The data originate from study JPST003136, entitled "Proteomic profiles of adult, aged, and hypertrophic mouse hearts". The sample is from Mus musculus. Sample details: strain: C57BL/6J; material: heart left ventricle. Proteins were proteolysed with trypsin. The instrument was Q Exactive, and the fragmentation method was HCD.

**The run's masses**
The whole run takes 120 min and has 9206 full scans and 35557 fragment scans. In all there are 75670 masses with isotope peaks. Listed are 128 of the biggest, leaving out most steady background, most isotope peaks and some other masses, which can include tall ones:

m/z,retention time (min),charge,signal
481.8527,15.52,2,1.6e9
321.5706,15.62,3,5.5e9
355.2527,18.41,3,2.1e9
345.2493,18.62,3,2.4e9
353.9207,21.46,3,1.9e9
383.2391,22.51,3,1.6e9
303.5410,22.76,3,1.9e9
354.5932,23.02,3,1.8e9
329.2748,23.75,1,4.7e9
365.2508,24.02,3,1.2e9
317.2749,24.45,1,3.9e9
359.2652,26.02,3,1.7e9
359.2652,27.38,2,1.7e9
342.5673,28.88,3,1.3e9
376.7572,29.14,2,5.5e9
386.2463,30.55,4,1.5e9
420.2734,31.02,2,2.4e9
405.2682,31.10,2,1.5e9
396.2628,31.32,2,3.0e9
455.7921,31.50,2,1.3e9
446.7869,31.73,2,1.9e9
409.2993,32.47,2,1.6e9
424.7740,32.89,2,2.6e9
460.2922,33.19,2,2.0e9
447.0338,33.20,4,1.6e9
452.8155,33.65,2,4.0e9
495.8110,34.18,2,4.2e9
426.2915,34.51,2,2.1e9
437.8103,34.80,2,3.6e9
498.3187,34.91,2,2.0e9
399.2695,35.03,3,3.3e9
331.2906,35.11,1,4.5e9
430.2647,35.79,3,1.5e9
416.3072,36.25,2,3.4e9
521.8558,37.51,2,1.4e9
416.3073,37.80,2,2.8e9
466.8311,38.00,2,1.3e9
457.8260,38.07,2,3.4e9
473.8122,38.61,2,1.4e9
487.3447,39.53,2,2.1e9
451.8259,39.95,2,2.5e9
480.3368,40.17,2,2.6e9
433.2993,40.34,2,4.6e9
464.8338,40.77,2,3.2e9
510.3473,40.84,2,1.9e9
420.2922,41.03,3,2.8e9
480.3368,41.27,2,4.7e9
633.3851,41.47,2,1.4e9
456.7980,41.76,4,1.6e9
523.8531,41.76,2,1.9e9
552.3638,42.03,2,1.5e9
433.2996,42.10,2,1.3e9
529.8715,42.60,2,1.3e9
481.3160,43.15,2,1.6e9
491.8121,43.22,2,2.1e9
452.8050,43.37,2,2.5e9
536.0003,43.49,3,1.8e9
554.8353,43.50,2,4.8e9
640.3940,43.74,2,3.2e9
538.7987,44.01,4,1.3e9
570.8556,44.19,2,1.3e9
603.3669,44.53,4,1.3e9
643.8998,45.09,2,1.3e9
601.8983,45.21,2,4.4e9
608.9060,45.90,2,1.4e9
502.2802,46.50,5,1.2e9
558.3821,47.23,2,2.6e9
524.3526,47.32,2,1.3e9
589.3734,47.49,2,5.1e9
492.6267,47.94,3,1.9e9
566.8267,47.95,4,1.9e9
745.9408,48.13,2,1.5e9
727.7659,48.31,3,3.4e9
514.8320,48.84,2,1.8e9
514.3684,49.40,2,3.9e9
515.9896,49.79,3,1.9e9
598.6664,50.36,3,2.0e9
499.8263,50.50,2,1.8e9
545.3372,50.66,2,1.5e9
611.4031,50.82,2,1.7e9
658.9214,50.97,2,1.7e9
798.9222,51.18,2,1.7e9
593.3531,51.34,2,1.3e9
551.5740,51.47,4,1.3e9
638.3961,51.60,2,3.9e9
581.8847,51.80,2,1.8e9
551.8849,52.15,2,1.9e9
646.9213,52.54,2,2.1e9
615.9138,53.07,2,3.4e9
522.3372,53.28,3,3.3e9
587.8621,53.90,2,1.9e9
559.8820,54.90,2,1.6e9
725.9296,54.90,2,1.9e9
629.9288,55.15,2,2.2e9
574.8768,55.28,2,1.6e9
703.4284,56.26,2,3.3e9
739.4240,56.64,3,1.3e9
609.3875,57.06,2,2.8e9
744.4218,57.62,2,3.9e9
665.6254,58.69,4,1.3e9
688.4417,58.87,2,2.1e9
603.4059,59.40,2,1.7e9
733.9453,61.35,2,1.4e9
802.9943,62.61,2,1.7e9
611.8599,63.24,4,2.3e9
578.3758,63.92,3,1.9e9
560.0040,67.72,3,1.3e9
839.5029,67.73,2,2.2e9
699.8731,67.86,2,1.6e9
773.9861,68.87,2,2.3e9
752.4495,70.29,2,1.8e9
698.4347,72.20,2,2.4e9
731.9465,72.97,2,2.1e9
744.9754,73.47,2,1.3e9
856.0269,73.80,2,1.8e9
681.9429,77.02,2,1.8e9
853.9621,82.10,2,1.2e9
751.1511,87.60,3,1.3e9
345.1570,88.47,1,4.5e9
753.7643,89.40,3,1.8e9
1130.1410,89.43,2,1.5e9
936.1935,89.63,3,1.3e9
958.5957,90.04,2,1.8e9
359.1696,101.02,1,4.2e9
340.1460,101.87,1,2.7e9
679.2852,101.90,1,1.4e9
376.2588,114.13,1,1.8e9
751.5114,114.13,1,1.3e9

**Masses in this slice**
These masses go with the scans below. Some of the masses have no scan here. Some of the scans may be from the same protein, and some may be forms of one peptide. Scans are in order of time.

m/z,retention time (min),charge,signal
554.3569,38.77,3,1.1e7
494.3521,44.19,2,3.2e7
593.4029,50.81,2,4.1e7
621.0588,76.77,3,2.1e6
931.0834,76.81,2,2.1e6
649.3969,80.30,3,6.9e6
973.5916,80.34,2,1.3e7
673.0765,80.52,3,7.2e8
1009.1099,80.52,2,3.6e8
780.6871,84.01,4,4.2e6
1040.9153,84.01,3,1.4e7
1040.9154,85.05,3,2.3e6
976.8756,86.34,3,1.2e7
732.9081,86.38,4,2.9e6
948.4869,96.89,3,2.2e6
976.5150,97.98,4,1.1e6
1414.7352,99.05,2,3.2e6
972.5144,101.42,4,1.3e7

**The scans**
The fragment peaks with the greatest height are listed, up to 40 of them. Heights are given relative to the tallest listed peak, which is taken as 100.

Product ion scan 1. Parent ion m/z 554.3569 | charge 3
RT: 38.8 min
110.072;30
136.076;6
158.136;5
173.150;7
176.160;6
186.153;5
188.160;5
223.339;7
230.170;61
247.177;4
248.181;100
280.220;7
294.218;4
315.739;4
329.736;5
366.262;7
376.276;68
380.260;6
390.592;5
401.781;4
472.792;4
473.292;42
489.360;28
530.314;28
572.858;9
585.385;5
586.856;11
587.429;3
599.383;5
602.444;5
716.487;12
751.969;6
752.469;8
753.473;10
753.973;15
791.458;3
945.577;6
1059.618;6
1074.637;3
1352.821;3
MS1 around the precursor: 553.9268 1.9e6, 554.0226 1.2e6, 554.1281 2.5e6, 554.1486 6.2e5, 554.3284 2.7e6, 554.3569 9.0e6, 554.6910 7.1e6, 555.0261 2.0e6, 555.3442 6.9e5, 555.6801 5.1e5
Annotation: whole tag (230.170), b1²⁺ (294.218), b2²⁺ (329.736), y1 (376.276), b3²⁺ (380.260), b5²⁺ (473.292), y2 (489.360), b6²⁺ (530.314), b7²⁺ (586.856), b1 (587.429), y3 (602.444), y4 (716.487), b5 (945.577), b6 (1059.618), y8 (1074.637)
Sequence: (+229.16)-K(+229.16)ATADNLIK(+229.16)
Certainty: 99%
Source protein: Enoyl-CoA delta isomerase 1, mitochondrial (Eci1, P42125)

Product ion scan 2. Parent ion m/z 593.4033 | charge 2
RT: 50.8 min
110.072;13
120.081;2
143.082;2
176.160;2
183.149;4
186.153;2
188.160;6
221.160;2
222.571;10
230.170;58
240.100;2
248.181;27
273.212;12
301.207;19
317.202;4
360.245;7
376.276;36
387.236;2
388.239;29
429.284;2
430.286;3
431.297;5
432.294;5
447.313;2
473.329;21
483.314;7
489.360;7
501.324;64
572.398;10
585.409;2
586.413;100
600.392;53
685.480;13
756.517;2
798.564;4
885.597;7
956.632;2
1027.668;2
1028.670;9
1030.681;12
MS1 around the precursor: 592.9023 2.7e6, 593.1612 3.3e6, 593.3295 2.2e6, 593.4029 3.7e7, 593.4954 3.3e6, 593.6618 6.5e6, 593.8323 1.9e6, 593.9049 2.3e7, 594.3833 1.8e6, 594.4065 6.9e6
Annotation: whole tag (230.170), a1 (273.212), b1 (301.207), a2 (360.245), y1 (376.276), b2 (388.239), a3 (473.329), b3-H2O (483.314), y2 (489.360), b3 (501.324), a4 (572.398), y3 (586.413), b4 (600.392), y4 (685.480), y5 (798.564), y6 (885.597)
Sequence: (+229.16)-ASLVPLK(+229.16)
Certainty: 99%
Source protein: ATP synthase F(0) complex subunit f, mitochondrial (Atp5mf, P56135)

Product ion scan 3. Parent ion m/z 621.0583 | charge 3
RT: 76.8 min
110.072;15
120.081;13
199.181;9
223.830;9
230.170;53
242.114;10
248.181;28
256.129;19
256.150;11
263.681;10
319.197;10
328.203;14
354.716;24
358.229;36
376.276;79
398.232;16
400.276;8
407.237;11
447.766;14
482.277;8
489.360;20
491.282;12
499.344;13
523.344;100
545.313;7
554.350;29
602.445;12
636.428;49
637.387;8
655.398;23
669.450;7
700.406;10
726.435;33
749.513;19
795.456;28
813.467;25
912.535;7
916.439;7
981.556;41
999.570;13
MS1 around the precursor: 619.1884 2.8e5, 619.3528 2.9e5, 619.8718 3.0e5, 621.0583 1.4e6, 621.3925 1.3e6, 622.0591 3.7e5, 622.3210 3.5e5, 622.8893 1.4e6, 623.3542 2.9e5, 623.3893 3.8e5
Annotation: imm. F (120.081), whole tag (230.170), b1 (358.229), y1 (376.276), y2 (523.344), b3 (554.350), y3 (636.428), b4-H2O (637.387), b4 (655.398), b5 (726.435), y4 (749.513), b6-H2O (795.456), b6 (813.467), b7 (912.535), b8-H2O (981.556), b8 (999.570)
Sequence: (+229.16)-QPVTASVSLLIFK(+229.16)
Certainty: 99%
Source protein: Enoyl-[acyl-carrier-protein] reductase, mitochondrial (Mecr, Q9DCS3)

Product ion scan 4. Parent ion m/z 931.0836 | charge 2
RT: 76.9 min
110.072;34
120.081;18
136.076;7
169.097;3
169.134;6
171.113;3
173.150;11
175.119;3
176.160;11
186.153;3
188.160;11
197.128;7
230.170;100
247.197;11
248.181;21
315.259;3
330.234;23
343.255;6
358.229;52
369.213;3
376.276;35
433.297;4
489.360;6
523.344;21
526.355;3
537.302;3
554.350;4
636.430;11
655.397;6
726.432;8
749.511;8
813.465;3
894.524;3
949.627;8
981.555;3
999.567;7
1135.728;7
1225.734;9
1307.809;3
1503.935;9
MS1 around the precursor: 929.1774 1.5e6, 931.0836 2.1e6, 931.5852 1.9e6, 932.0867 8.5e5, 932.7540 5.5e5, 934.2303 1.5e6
The same neutral mass as scan 3, in a different charge state and at about the same time. Recurring here: scan 3's b4, b5, b6, b8, y1, y2, y3 and y4.
Annotation: imm. F (120.081), internal PV-CO (169.134), internal PV (197.128), whole tag (230.170), a1 (330.234), b1 (358.229), internal PVTA (369.213), y1 (376.276), y2 (523.344), a3 (526.355), b3 (554.350), y3 (636.430), b4 (655.397), b5 (726.432), y4 (749.511), b6 (813.465), b7-H2O (894.524), y6 (949.627), b8-H2O (981.555), b8 (999.567), y8 (1135.728), b10 (1225.734), y10 (1307.809), y12 (1503.935)
Sequence: (+229.16)-QPVTASVSLLIFK(+229.16)
Certainty: 99%
Source protein: Enoyl-[acyl-carrier-protein] reductase, mitochondrial (Mecr, Q9DCS3)

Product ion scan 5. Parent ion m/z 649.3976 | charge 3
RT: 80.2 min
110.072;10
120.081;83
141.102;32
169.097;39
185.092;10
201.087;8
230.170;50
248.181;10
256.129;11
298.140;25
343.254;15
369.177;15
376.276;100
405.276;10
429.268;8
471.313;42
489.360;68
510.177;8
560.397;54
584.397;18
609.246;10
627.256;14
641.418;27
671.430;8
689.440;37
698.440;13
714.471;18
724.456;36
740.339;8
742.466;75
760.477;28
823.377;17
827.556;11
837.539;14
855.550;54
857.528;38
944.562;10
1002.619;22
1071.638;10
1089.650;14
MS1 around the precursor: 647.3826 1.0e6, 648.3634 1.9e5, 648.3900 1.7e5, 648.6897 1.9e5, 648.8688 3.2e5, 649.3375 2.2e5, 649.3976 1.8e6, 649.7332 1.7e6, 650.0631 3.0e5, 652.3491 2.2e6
Annotation: imm. F (120.081), internal PA-CO (141.102), internal PA (169.097), internal SP (185.092), internal AE (201.087), whole tag (230.170), internal SPA (256.129), internal PAE (298.140), b1 (343.254), internal PAEA (369.177), y1 (376.276), y6²⁺ (429.268), b2 (471.313), y2 (489.360), y3 (560.397), b3 (584.397), b4 (641.418), y4-H2O (671.430), y4 (689.440), a5 (714.471), b5-H2O (724.456), b5 (742.466), y5 (760.477), a6 (827.556), b6-H2O (837.539), b6 (855.550), y6 (857.528), y7 (944.562), b7 (1002.619), b8-H2O (1071.638), b8 (1089.650)
Sequence: (+229.16)-LQLGTLFSPAEALK(+229.16)
Certainty: 99%
Source protein: Enoyl-CoA delta isomerase 1, mitochondrial (Eci1, P42125)

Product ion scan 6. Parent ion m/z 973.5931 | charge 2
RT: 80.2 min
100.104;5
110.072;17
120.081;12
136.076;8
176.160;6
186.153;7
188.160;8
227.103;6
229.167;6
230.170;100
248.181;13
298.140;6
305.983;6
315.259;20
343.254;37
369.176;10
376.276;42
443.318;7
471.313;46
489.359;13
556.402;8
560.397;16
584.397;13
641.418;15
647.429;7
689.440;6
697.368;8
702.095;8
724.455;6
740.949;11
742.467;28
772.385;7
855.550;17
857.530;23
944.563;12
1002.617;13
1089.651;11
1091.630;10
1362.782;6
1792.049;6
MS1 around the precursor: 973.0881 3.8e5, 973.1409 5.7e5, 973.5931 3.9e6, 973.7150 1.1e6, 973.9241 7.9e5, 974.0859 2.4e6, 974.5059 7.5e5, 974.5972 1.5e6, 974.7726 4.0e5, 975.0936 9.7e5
Same neutral mass as scan 5, in a different charge state and at about the same time. Shared peaks include scan 5's b7, b8, y1, y2, y3, y4, y6 and y7.
Annotation: imm. F (120.081), whole tag (230.170), internal PAE (298.140), a1 (315.259), b1 (343.254), internal PAEA (369.176), y1 (376.276), a2 (443.318), b2 (471.313), y2 (489.359), a3 (556.402), y3 (560.397), b3 (584.397), b4 (641.418), y4 (689.440), b5-H2O (724.455), b5 (742.467), b6 (855.550), y6 (857.530), y7 (944.563), b7 (1002.617), b8 (1089.651), y8 (1091.630), y11 (1362.782)
Sequence: (+229.16)-LQLGTLFSPAEALK(+229.16)
Certainty: 99%
Source protein: Enoyl-CoA delta isomerase 1, mitochondrial (Eci1, P42125)

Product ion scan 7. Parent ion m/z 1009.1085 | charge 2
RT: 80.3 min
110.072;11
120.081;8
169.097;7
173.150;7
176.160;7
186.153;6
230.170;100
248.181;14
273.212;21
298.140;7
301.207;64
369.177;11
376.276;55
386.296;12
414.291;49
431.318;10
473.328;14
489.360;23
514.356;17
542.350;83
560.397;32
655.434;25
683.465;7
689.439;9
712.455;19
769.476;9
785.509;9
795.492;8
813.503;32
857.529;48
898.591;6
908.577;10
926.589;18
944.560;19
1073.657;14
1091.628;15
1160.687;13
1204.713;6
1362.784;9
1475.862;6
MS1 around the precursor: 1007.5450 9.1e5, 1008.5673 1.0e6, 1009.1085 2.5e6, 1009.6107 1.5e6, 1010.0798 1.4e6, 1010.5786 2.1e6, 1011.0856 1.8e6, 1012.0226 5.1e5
Relative to scan 6, the neutral mass is about 71.03 Da heavier. Recurring here: that scan's y1, y2, y3, y4, y6, y7, y8 and y11. Shifted by that mass: that scan's b1 to 414.291 (b2 here), b2 to 542.350 (b3 here), b3 to 655.434 (b4 here), b4 to 712.455 (b5 here), b5 to 813.503 (b6 here).
Annotation: imm. F (120.081), internal PA (169.097), whole tag (230.170), a1 (273.212), internal PAE (298.140), b1 (301.207), internal PAEA (369.177), y1 (376.276), a2 (386.296), b2 (414.291), y2 (489.360), a3 (514.356), b3 (542.350), y3 (560.397), b4 (655.434), y4 (689.439), b5 (712.455), a6 (785.509), b6-H2O (795.492), b6 (813.503), y6 (857.529), a7 (898.591), b7-H2O (908.577), b7 (926.589), y7 (944.560), b8 (1073.657), y8 (1091.628), b9 (1160.687), y9 (1204.713), y11 (1362.784), y12 (1475.862)
Sequence: (+229.16)-ALQLGTLFSPAEALK(+229.16)
Certainty: 99%
Source protein: Enoyl-CoA delta isomerase 1, mitochondrial (Eci1, P42125)

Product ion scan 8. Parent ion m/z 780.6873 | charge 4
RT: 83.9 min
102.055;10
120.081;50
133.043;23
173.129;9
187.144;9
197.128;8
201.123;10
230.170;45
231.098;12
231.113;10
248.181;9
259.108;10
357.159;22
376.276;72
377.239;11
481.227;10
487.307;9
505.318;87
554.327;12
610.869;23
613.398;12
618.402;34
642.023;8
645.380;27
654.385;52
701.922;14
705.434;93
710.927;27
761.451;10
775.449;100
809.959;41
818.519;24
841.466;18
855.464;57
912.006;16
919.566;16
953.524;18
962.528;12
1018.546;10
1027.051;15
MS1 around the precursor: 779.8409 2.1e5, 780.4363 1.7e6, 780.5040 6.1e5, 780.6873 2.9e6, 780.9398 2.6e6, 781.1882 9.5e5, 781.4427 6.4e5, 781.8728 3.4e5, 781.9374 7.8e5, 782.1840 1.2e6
Annotation: imm. E (102.055), imm. F (120.081), imm. C(cam) (133.043), internal SL-CO (173.129), internal PV (197.128), internal SL (201.123), whole tag (230.170), internal TE (231.098), y1 (376.276), y2-H2O (487.307), y2 (505.318), b8²⁺ (554.327), b9²⁺ (610.869), b3 (613.398), y3 (618.402), b10-H2O²⁺ (645.380), b10²⁺ (654.385), b11-H2O²⁺ (701.922), y4 (705.434), b11²⁺ (710.927), b12²⁺ (775.449), y5 (818.519), b13²⁺ (855.464), b14²⁺ (912.006), y6 (919.566), b15-H2O²⁺ (953.524), b15²⁺ (962.528), b16-NH3²⁺ (1018.546), b16²⁺ (1027.051)
Sequence: (+229.16)-LRNPPVNSLSLEC(+57.02)LTEFTISLEK(+229.16) at M+1
Certainty: 99%
Source protein: Enoyl-CoA delta isomerase 1, mitochondrial (Eci1, P42125)

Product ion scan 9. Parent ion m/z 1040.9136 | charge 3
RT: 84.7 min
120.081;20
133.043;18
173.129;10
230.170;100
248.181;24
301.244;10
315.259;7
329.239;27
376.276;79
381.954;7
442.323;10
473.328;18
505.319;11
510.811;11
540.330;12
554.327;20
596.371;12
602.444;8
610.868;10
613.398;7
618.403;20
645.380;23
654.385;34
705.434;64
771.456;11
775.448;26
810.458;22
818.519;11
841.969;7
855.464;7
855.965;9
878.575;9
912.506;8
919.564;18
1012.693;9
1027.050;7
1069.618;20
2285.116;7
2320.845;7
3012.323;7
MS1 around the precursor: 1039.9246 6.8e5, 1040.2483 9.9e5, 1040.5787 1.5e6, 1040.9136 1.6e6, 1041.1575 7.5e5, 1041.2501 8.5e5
Annotation: imm. F (120.081), imm. C(cam) (133.043), whole tag (230.170), a1 (315.259), y1 (376.276), y2 (505.319), b7²⁺ (510.811), b8²⁺ (554.327), b3-NH3 (596.371), b9²⁺ (610.868), b3 (613.398), y3 (618.403), b10-H2O²⁺ (645.380), b10²⁺ (654.385), y4 (705.434), b12²⁺ (775.448), y5 (818.519), b13²⁺ (855.464), b13²⁺ isotope (855.965), y6 (919.564), b16²⁺ (1027.050)
Sequence: (+229.16)-LRNPPVNSLSLEC(+57.02)LTEFTISLEK(+229.16) at M+2
Certainty: 99%
Source protein: Enoyl-CoA delta isomerase 1, mitochondrial (Eci1, P42125)

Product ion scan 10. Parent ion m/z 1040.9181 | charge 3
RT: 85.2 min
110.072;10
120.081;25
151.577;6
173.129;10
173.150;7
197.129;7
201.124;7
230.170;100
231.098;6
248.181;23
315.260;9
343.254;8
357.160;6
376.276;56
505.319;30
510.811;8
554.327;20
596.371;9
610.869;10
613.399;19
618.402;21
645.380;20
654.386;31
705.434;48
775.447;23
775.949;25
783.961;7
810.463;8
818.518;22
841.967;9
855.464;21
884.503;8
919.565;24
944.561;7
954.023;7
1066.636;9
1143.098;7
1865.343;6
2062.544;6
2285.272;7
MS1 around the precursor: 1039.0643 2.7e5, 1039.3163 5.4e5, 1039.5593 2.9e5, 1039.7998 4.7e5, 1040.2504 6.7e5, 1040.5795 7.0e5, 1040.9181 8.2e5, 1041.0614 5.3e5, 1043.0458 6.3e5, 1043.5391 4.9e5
Annotation: imm. F (120.081), internal SL-CO (173.129), internal PV (197.129), internal SL (201.124), whole tag (230.170), internal TE (231.098), a1 (315.260), b1 (343.254), y1 (376.276), y2 (505.319), b7²⁺ (510.811), b8²⁺ (554.327), b3-NH3 (596.371), b9²⁺ (610.869), b3 (613.399), y3 (618.402), b10-H2O²⁺ (645.380), b10²⁺ (654.386), y4 (705.434), b12²⁺ (775.447), b12²⁺ isotope (775.949), y5 (818.518), b13²⁺ (855.464), y6 (919.565), b15-NH3²⁺ (954.023), y7 (1066.636)
Sequence: (+229.16)-LRNPPVNSLSLEC(+57.02)LTEFTISLEK(+229.16) at M+2
Certainty: 99%
Source protein: Enoyl-CoA delta isomerase 1, mitochondrial (Eci1, P42125)

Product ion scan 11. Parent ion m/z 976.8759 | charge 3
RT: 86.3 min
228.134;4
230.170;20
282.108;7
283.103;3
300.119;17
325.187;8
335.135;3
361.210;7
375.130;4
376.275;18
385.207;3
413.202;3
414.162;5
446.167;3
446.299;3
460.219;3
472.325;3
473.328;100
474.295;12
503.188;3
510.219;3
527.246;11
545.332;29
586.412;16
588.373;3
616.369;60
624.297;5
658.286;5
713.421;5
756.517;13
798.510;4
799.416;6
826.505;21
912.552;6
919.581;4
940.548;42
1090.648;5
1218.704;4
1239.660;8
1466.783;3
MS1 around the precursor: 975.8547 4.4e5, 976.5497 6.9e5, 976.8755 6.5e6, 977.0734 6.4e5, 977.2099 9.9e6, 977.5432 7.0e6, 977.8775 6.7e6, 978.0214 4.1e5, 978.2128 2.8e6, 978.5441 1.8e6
Annotation: internal IN (228.134), whole tag (230.170), internal PSD-H2O (282.108), internal PSD (300.119), internal PIN (325.187), internal GNY (335.135), b1 (361.210), y1 (376.275), internal PSDI (413.202), internal NPSD (414.162), a2 (446.299), y2 (473.328), b2 (474.295), internal PSDIN (527.246), b3 (545.332), y3 (586.412), a4 (588.373), b4 (616.369), internal PINPSD (624.297), internal PSDINM (658.286), b5 (713.421), y5 (756.517), a6 (798.510), b6 (826.505), a7 (912.552), y6 (919.581), b7 (940.548), y8 (1090.648), y9 (1218.704), b10 (1239.660), b12 (1466.783)
Sequence: (+229.16)-MLAAPINPSDINMIQGNYGLLPK(+229.16)
Certainty: 99%
Source protein: Enoyl-[acyl-carrier-protein] reductase, mitochondrial (Mecr, Q9DCS3)

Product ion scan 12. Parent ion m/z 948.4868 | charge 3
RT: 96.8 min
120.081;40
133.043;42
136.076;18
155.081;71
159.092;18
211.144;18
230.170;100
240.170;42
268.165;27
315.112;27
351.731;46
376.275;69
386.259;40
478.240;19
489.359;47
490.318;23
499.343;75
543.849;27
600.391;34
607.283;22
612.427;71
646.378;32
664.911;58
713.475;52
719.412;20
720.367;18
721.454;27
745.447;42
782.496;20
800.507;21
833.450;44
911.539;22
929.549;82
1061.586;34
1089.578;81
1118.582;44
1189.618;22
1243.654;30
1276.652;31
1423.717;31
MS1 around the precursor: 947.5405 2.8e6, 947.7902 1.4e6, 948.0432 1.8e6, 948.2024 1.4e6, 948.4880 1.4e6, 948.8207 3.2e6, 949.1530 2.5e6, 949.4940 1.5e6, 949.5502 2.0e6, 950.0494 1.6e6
Annotation: imm. F (120.081), imm. C(cam) (133.043), imm. Y (136.076), whole tag (230.170), internal PGI (268.165), internal C(+57.02)PG (315.112), b2 (386.259), y4-CH4SO (478.240), b3 (499.343), y5-CH4SO (607.283), b4 (612.427), b5 (713.475), y6-CH4SO (720.367), b6-H2O (782.496), b6 (800.507), y7-CH4SO (833.450), b7-H2O (911.539), b7 (929.549), a8 (1061.586), b8 (1089.578), y10-CH4SO (1118.582), y11-CH4SO (1189.618), b10 (1243.654), y12-CH4SO (1276.652), y13-CH4SO (1423.717)
Sequence: (+229.16)-GVILTSEC(+57.02)PGIFSAGLDLLEM(+15.99)YGR
Certainty: 90%
Source protein: Enoyl-CoA delta isomerase 1, mitochondrial (Eci1, P42125)

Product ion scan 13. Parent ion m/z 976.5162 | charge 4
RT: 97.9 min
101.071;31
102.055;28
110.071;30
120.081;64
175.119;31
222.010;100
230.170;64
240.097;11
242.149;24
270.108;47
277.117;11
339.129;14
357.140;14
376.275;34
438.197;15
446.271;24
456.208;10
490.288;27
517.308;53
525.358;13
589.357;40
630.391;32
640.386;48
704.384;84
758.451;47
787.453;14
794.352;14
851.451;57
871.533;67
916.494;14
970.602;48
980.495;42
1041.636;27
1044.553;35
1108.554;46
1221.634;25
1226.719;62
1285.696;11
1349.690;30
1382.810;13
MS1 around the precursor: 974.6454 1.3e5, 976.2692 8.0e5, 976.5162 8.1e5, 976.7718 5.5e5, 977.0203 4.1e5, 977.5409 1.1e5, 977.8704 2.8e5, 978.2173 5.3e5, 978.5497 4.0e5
Annotation: imm. Q (101.071), imm. E (102.055), imm. F (120.081), y1 (175.119), whole tag (230.170), internal QL (242.149), internal PGD (270.108), internal FE (277.117), internal PGDS (357.140), y4 (446.271), internal PGDSV (456.208), b2 (490.288), y5 (517.308), b3-CH4SO (525.358), b3 (589.357), y6 (630.391), b4-CH4SO (640.386), b4 (704.384), y7 (758.451), b5-CH4SO (787.453), b5 (851.451), y8 (871.533), b6-CH4SO (916.494), y9 (970.602), b6 (980.495), y10 (1041.636), b7-CH4SO (1044.553), b7 (1108.554), b8 (1221.634), y12 (1226.719), b9-CH4SO (1285.696), b9 (1349.690), y14 (1382.810)
Sequence: (+229.16)-M(+15.99)LVDFEQLQPGDSVIQNASNSGVGQAVIQIASALR at M+2
Certainty: 90%
Also possible: (+229.16)-M(+15.99)LVDFEQLQPGDSVIQN(+0.98)ASNSGVGQAVIQIASALR at M+1, probability 5%
Source protein: Enoyl-[acyl-carrier-protein] reductase, mitochondrial (Mecr, Q9DCS3)

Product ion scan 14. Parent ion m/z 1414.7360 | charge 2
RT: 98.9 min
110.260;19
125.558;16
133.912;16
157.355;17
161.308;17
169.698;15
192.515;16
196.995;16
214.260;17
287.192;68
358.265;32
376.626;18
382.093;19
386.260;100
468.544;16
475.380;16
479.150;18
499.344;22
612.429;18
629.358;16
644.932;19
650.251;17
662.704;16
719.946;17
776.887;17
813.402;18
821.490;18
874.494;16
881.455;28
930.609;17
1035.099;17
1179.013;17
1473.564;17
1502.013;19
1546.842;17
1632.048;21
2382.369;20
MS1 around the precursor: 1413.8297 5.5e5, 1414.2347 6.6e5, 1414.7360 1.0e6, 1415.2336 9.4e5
Annotation: b1 (287.192), a2 (358.265), b2 (386.260), b3 (499.344), b4 (612.429), y7 (881.455)
Sequence: (+229.16)-GVILTSEC(+57.02)PGIFSAGLDLLEMYGR at M+1
Certainty: 60%
Source protein: Enoyl-CoA delta isomerase 1, mitochondrial (Eci1, P42125), if the peptide is right

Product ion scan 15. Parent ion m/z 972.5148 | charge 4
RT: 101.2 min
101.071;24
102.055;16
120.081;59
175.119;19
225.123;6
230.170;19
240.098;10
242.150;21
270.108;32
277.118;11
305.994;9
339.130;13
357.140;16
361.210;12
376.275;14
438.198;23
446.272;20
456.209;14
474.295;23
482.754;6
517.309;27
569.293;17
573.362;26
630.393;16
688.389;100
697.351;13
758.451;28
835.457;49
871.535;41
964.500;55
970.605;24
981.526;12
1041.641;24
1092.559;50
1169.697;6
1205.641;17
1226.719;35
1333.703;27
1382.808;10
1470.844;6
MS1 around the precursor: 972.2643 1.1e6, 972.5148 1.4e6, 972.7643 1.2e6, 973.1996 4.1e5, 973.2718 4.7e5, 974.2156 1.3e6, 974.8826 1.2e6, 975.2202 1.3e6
Annotation: imm. Q (101.071), imm. E (102.055), imm. F (120.081), y1 (175.119), whole tag (230.170), internal QL (242.150), internal PGD (270.108), internal FE (277.118), internal PGDS (357.140), b1 (361.210), y4 (446.272), internal PGDSV (456.209), b2 (474.295), y5 (517.309), internal PGDSVI (569.293), b3 (573.362), y6 (630.393), b4 (688.389), y7 (758.451), b5 (835.457), y8 (871.535), b6 (964.500), y9 (970.605), y10 (1041.641), b7 (1092.559), y11 (1169.697), b8 (1205.641), y12 (1226.719), b9 (1333.703), y14 (1382.808)
Sequence: (+229.16)-MLVDFEQLQPGDSVIQNASNSGVGQAVIQIASALR at M+2
Certainty: 50%
Also possible: (+229.16)-MLVDFEQLQPGDSVIQN(+0.98)ASNSGVGQAVIQIASALR at M+1, probability 25%; (+229.16)-MLVDFEQLQPGDSVIQNASN(+0.98)SGVGQAVIQIASALR at M+1, probability 15%; (+229.16)-MLVDFEQLQPGDSVIQ(+0.98)NASNSGVGQAVIQIASALR at M+1, probability 5%
Source protein: Enoyl-[acyl-carrier-protein] reductase, mitochondrial (Mecr, Q9DCS3)

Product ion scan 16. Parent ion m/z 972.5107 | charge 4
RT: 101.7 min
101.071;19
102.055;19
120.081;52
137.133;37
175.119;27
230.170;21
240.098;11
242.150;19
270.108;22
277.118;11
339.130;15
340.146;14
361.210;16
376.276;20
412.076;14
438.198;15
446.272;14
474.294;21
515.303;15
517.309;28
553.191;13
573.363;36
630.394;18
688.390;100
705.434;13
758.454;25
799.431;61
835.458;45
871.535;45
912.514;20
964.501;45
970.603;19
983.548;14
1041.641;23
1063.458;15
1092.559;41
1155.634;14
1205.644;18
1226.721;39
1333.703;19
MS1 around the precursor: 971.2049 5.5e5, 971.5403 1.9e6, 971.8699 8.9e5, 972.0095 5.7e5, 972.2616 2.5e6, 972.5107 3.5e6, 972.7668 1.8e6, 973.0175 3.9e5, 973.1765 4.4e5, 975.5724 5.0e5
Annotation: imm. Q (101.071), imm. E (102.055), imm. F (120.081), y1 (175.119), whole tag (230.170), internal QL (242.150), internal PGD (270.108), internal FE (277.118), b1 (361.210), y4 (446.272), b2 (474.294), y5 (517.309), b3 (573.363), y6 (630.394), b4 (688.390), y7 (758.454), b5 (835.458), y8 (871.535), b6 (964.501), y9 (970.603), y10 (1041.641), b7 (1092.559), b8 (1205.644), y12 (1226.721), b9 (1333.703)
Sequence: (+229.16)-MLVDFEQLQPGDSVIQN(+0.98)ASNSGVGQAVIQIASALR at M+1
Certainty: 35%
Also possible: (+229.16)-MLVDFEQLQPGDSVIQNASN(+0.98)SGVGQAVIQIASALR at M+1, probability 35%; (+229.16)-MLVDFEQLQPGDSVIQ(+0.98)NASNSGVGQAVIQIASALR at M+1, probability 10%; (+229.16)-MLVDFEQLQPGDSVIQNASNSGVGQAVIQIASALR at M+2, probability 10%
Source protein: Enoyl-[acyl-carrier-protein] reductase, mitochondrial (Mecr, Q9DCS3)

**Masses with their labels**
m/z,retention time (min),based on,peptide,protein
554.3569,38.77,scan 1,(+229.16)-K(+229.16)ATADNLIK(+229.16),Eci1
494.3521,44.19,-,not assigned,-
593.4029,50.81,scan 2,(+229.16)-ASLVPLK(+229.16),Atp5mf
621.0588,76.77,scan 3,(+229.16)-QPVTASVSLLIFK(+229.16),Mecr
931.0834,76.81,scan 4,(+229.16)-QPVTASVSLLIFK(+229.16),Mecr
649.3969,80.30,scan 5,(+229.16)-LQLGTLFSPAEALK(+229.16),Eci1
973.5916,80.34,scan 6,(+229.16)-LQLGTLFSPAEALK(+229.16),Eci1
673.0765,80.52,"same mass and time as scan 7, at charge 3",(+229.16)-ALQLGTLFSPAEALK(+229.16),Eci1
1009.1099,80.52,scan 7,(+229.16)-ALQLGTLFSPAEALK(+229.16),Eci1
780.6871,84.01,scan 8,(+229.16)-LRNPPVNSLSLEC(+57.02)LTEFTISLEK(+229.16) at M+1,Eci1
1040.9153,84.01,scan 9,(+229.16)-LRNPPVNSLSLEC(+57.02)LTEFTISLEK(+229.16) at M+2,Eci1
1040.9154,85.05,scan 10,(+229.16)-LRNPPVNSLSLEC(+57.02)LTEFTISLEK(+229.16) at M+2,Eci1
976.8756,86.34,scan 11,(+229.16)-MLAAPINPSDINMIQGNYGLLPK(+229.16),Mecr
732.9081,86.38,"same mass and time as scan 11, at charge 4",(+229.16)-MLAAPINPSDINMIQGNYGLLPK(+229.16),Mecr
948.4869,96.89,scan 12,(+229.16)-GVILTSEC(+57.02)PGIFSAGLDLLEM(+15.99)YGR,Eci1
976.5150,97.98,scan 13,(+229.16)-M(+15.99)LVDFEQLQPGDSVIQNASNSGVGQAVIQIASALR at M+2,Mecr
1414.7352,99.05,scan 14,(+229.16)-GVILTSEC(+57.02)PGIFSAGLDLLEMYGR at M+1 (uncertain),"Eci1, if the peptide is right"
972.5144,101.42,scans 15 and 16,(+229.16)-MLVDFEQLQPGDSVIQNASNSGVGQAVIQIASALR at M+2 (uncertain),Mecr

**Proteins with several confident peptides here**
- Scans 1, 5, 6, 7, 8, 9, 10 and 12: 5 peptides of Enoyl-CoA delta isomerase 1, mitochondrial (Eci1, P42125). These scans cover residues 49-71, 80-103, 192-206 and 247-255 of its 289 residues. Scan 14 may belong here too.
- Scans 3, 4, 11, 13, 15 and 16: 3 peptides of Enoyl-[acyl-carrier-protein] reductase, mitochondrial (Mecr, Q9DCS3). These scans cover residues 77-99, 174-208 and 291-303 of its 373 residues.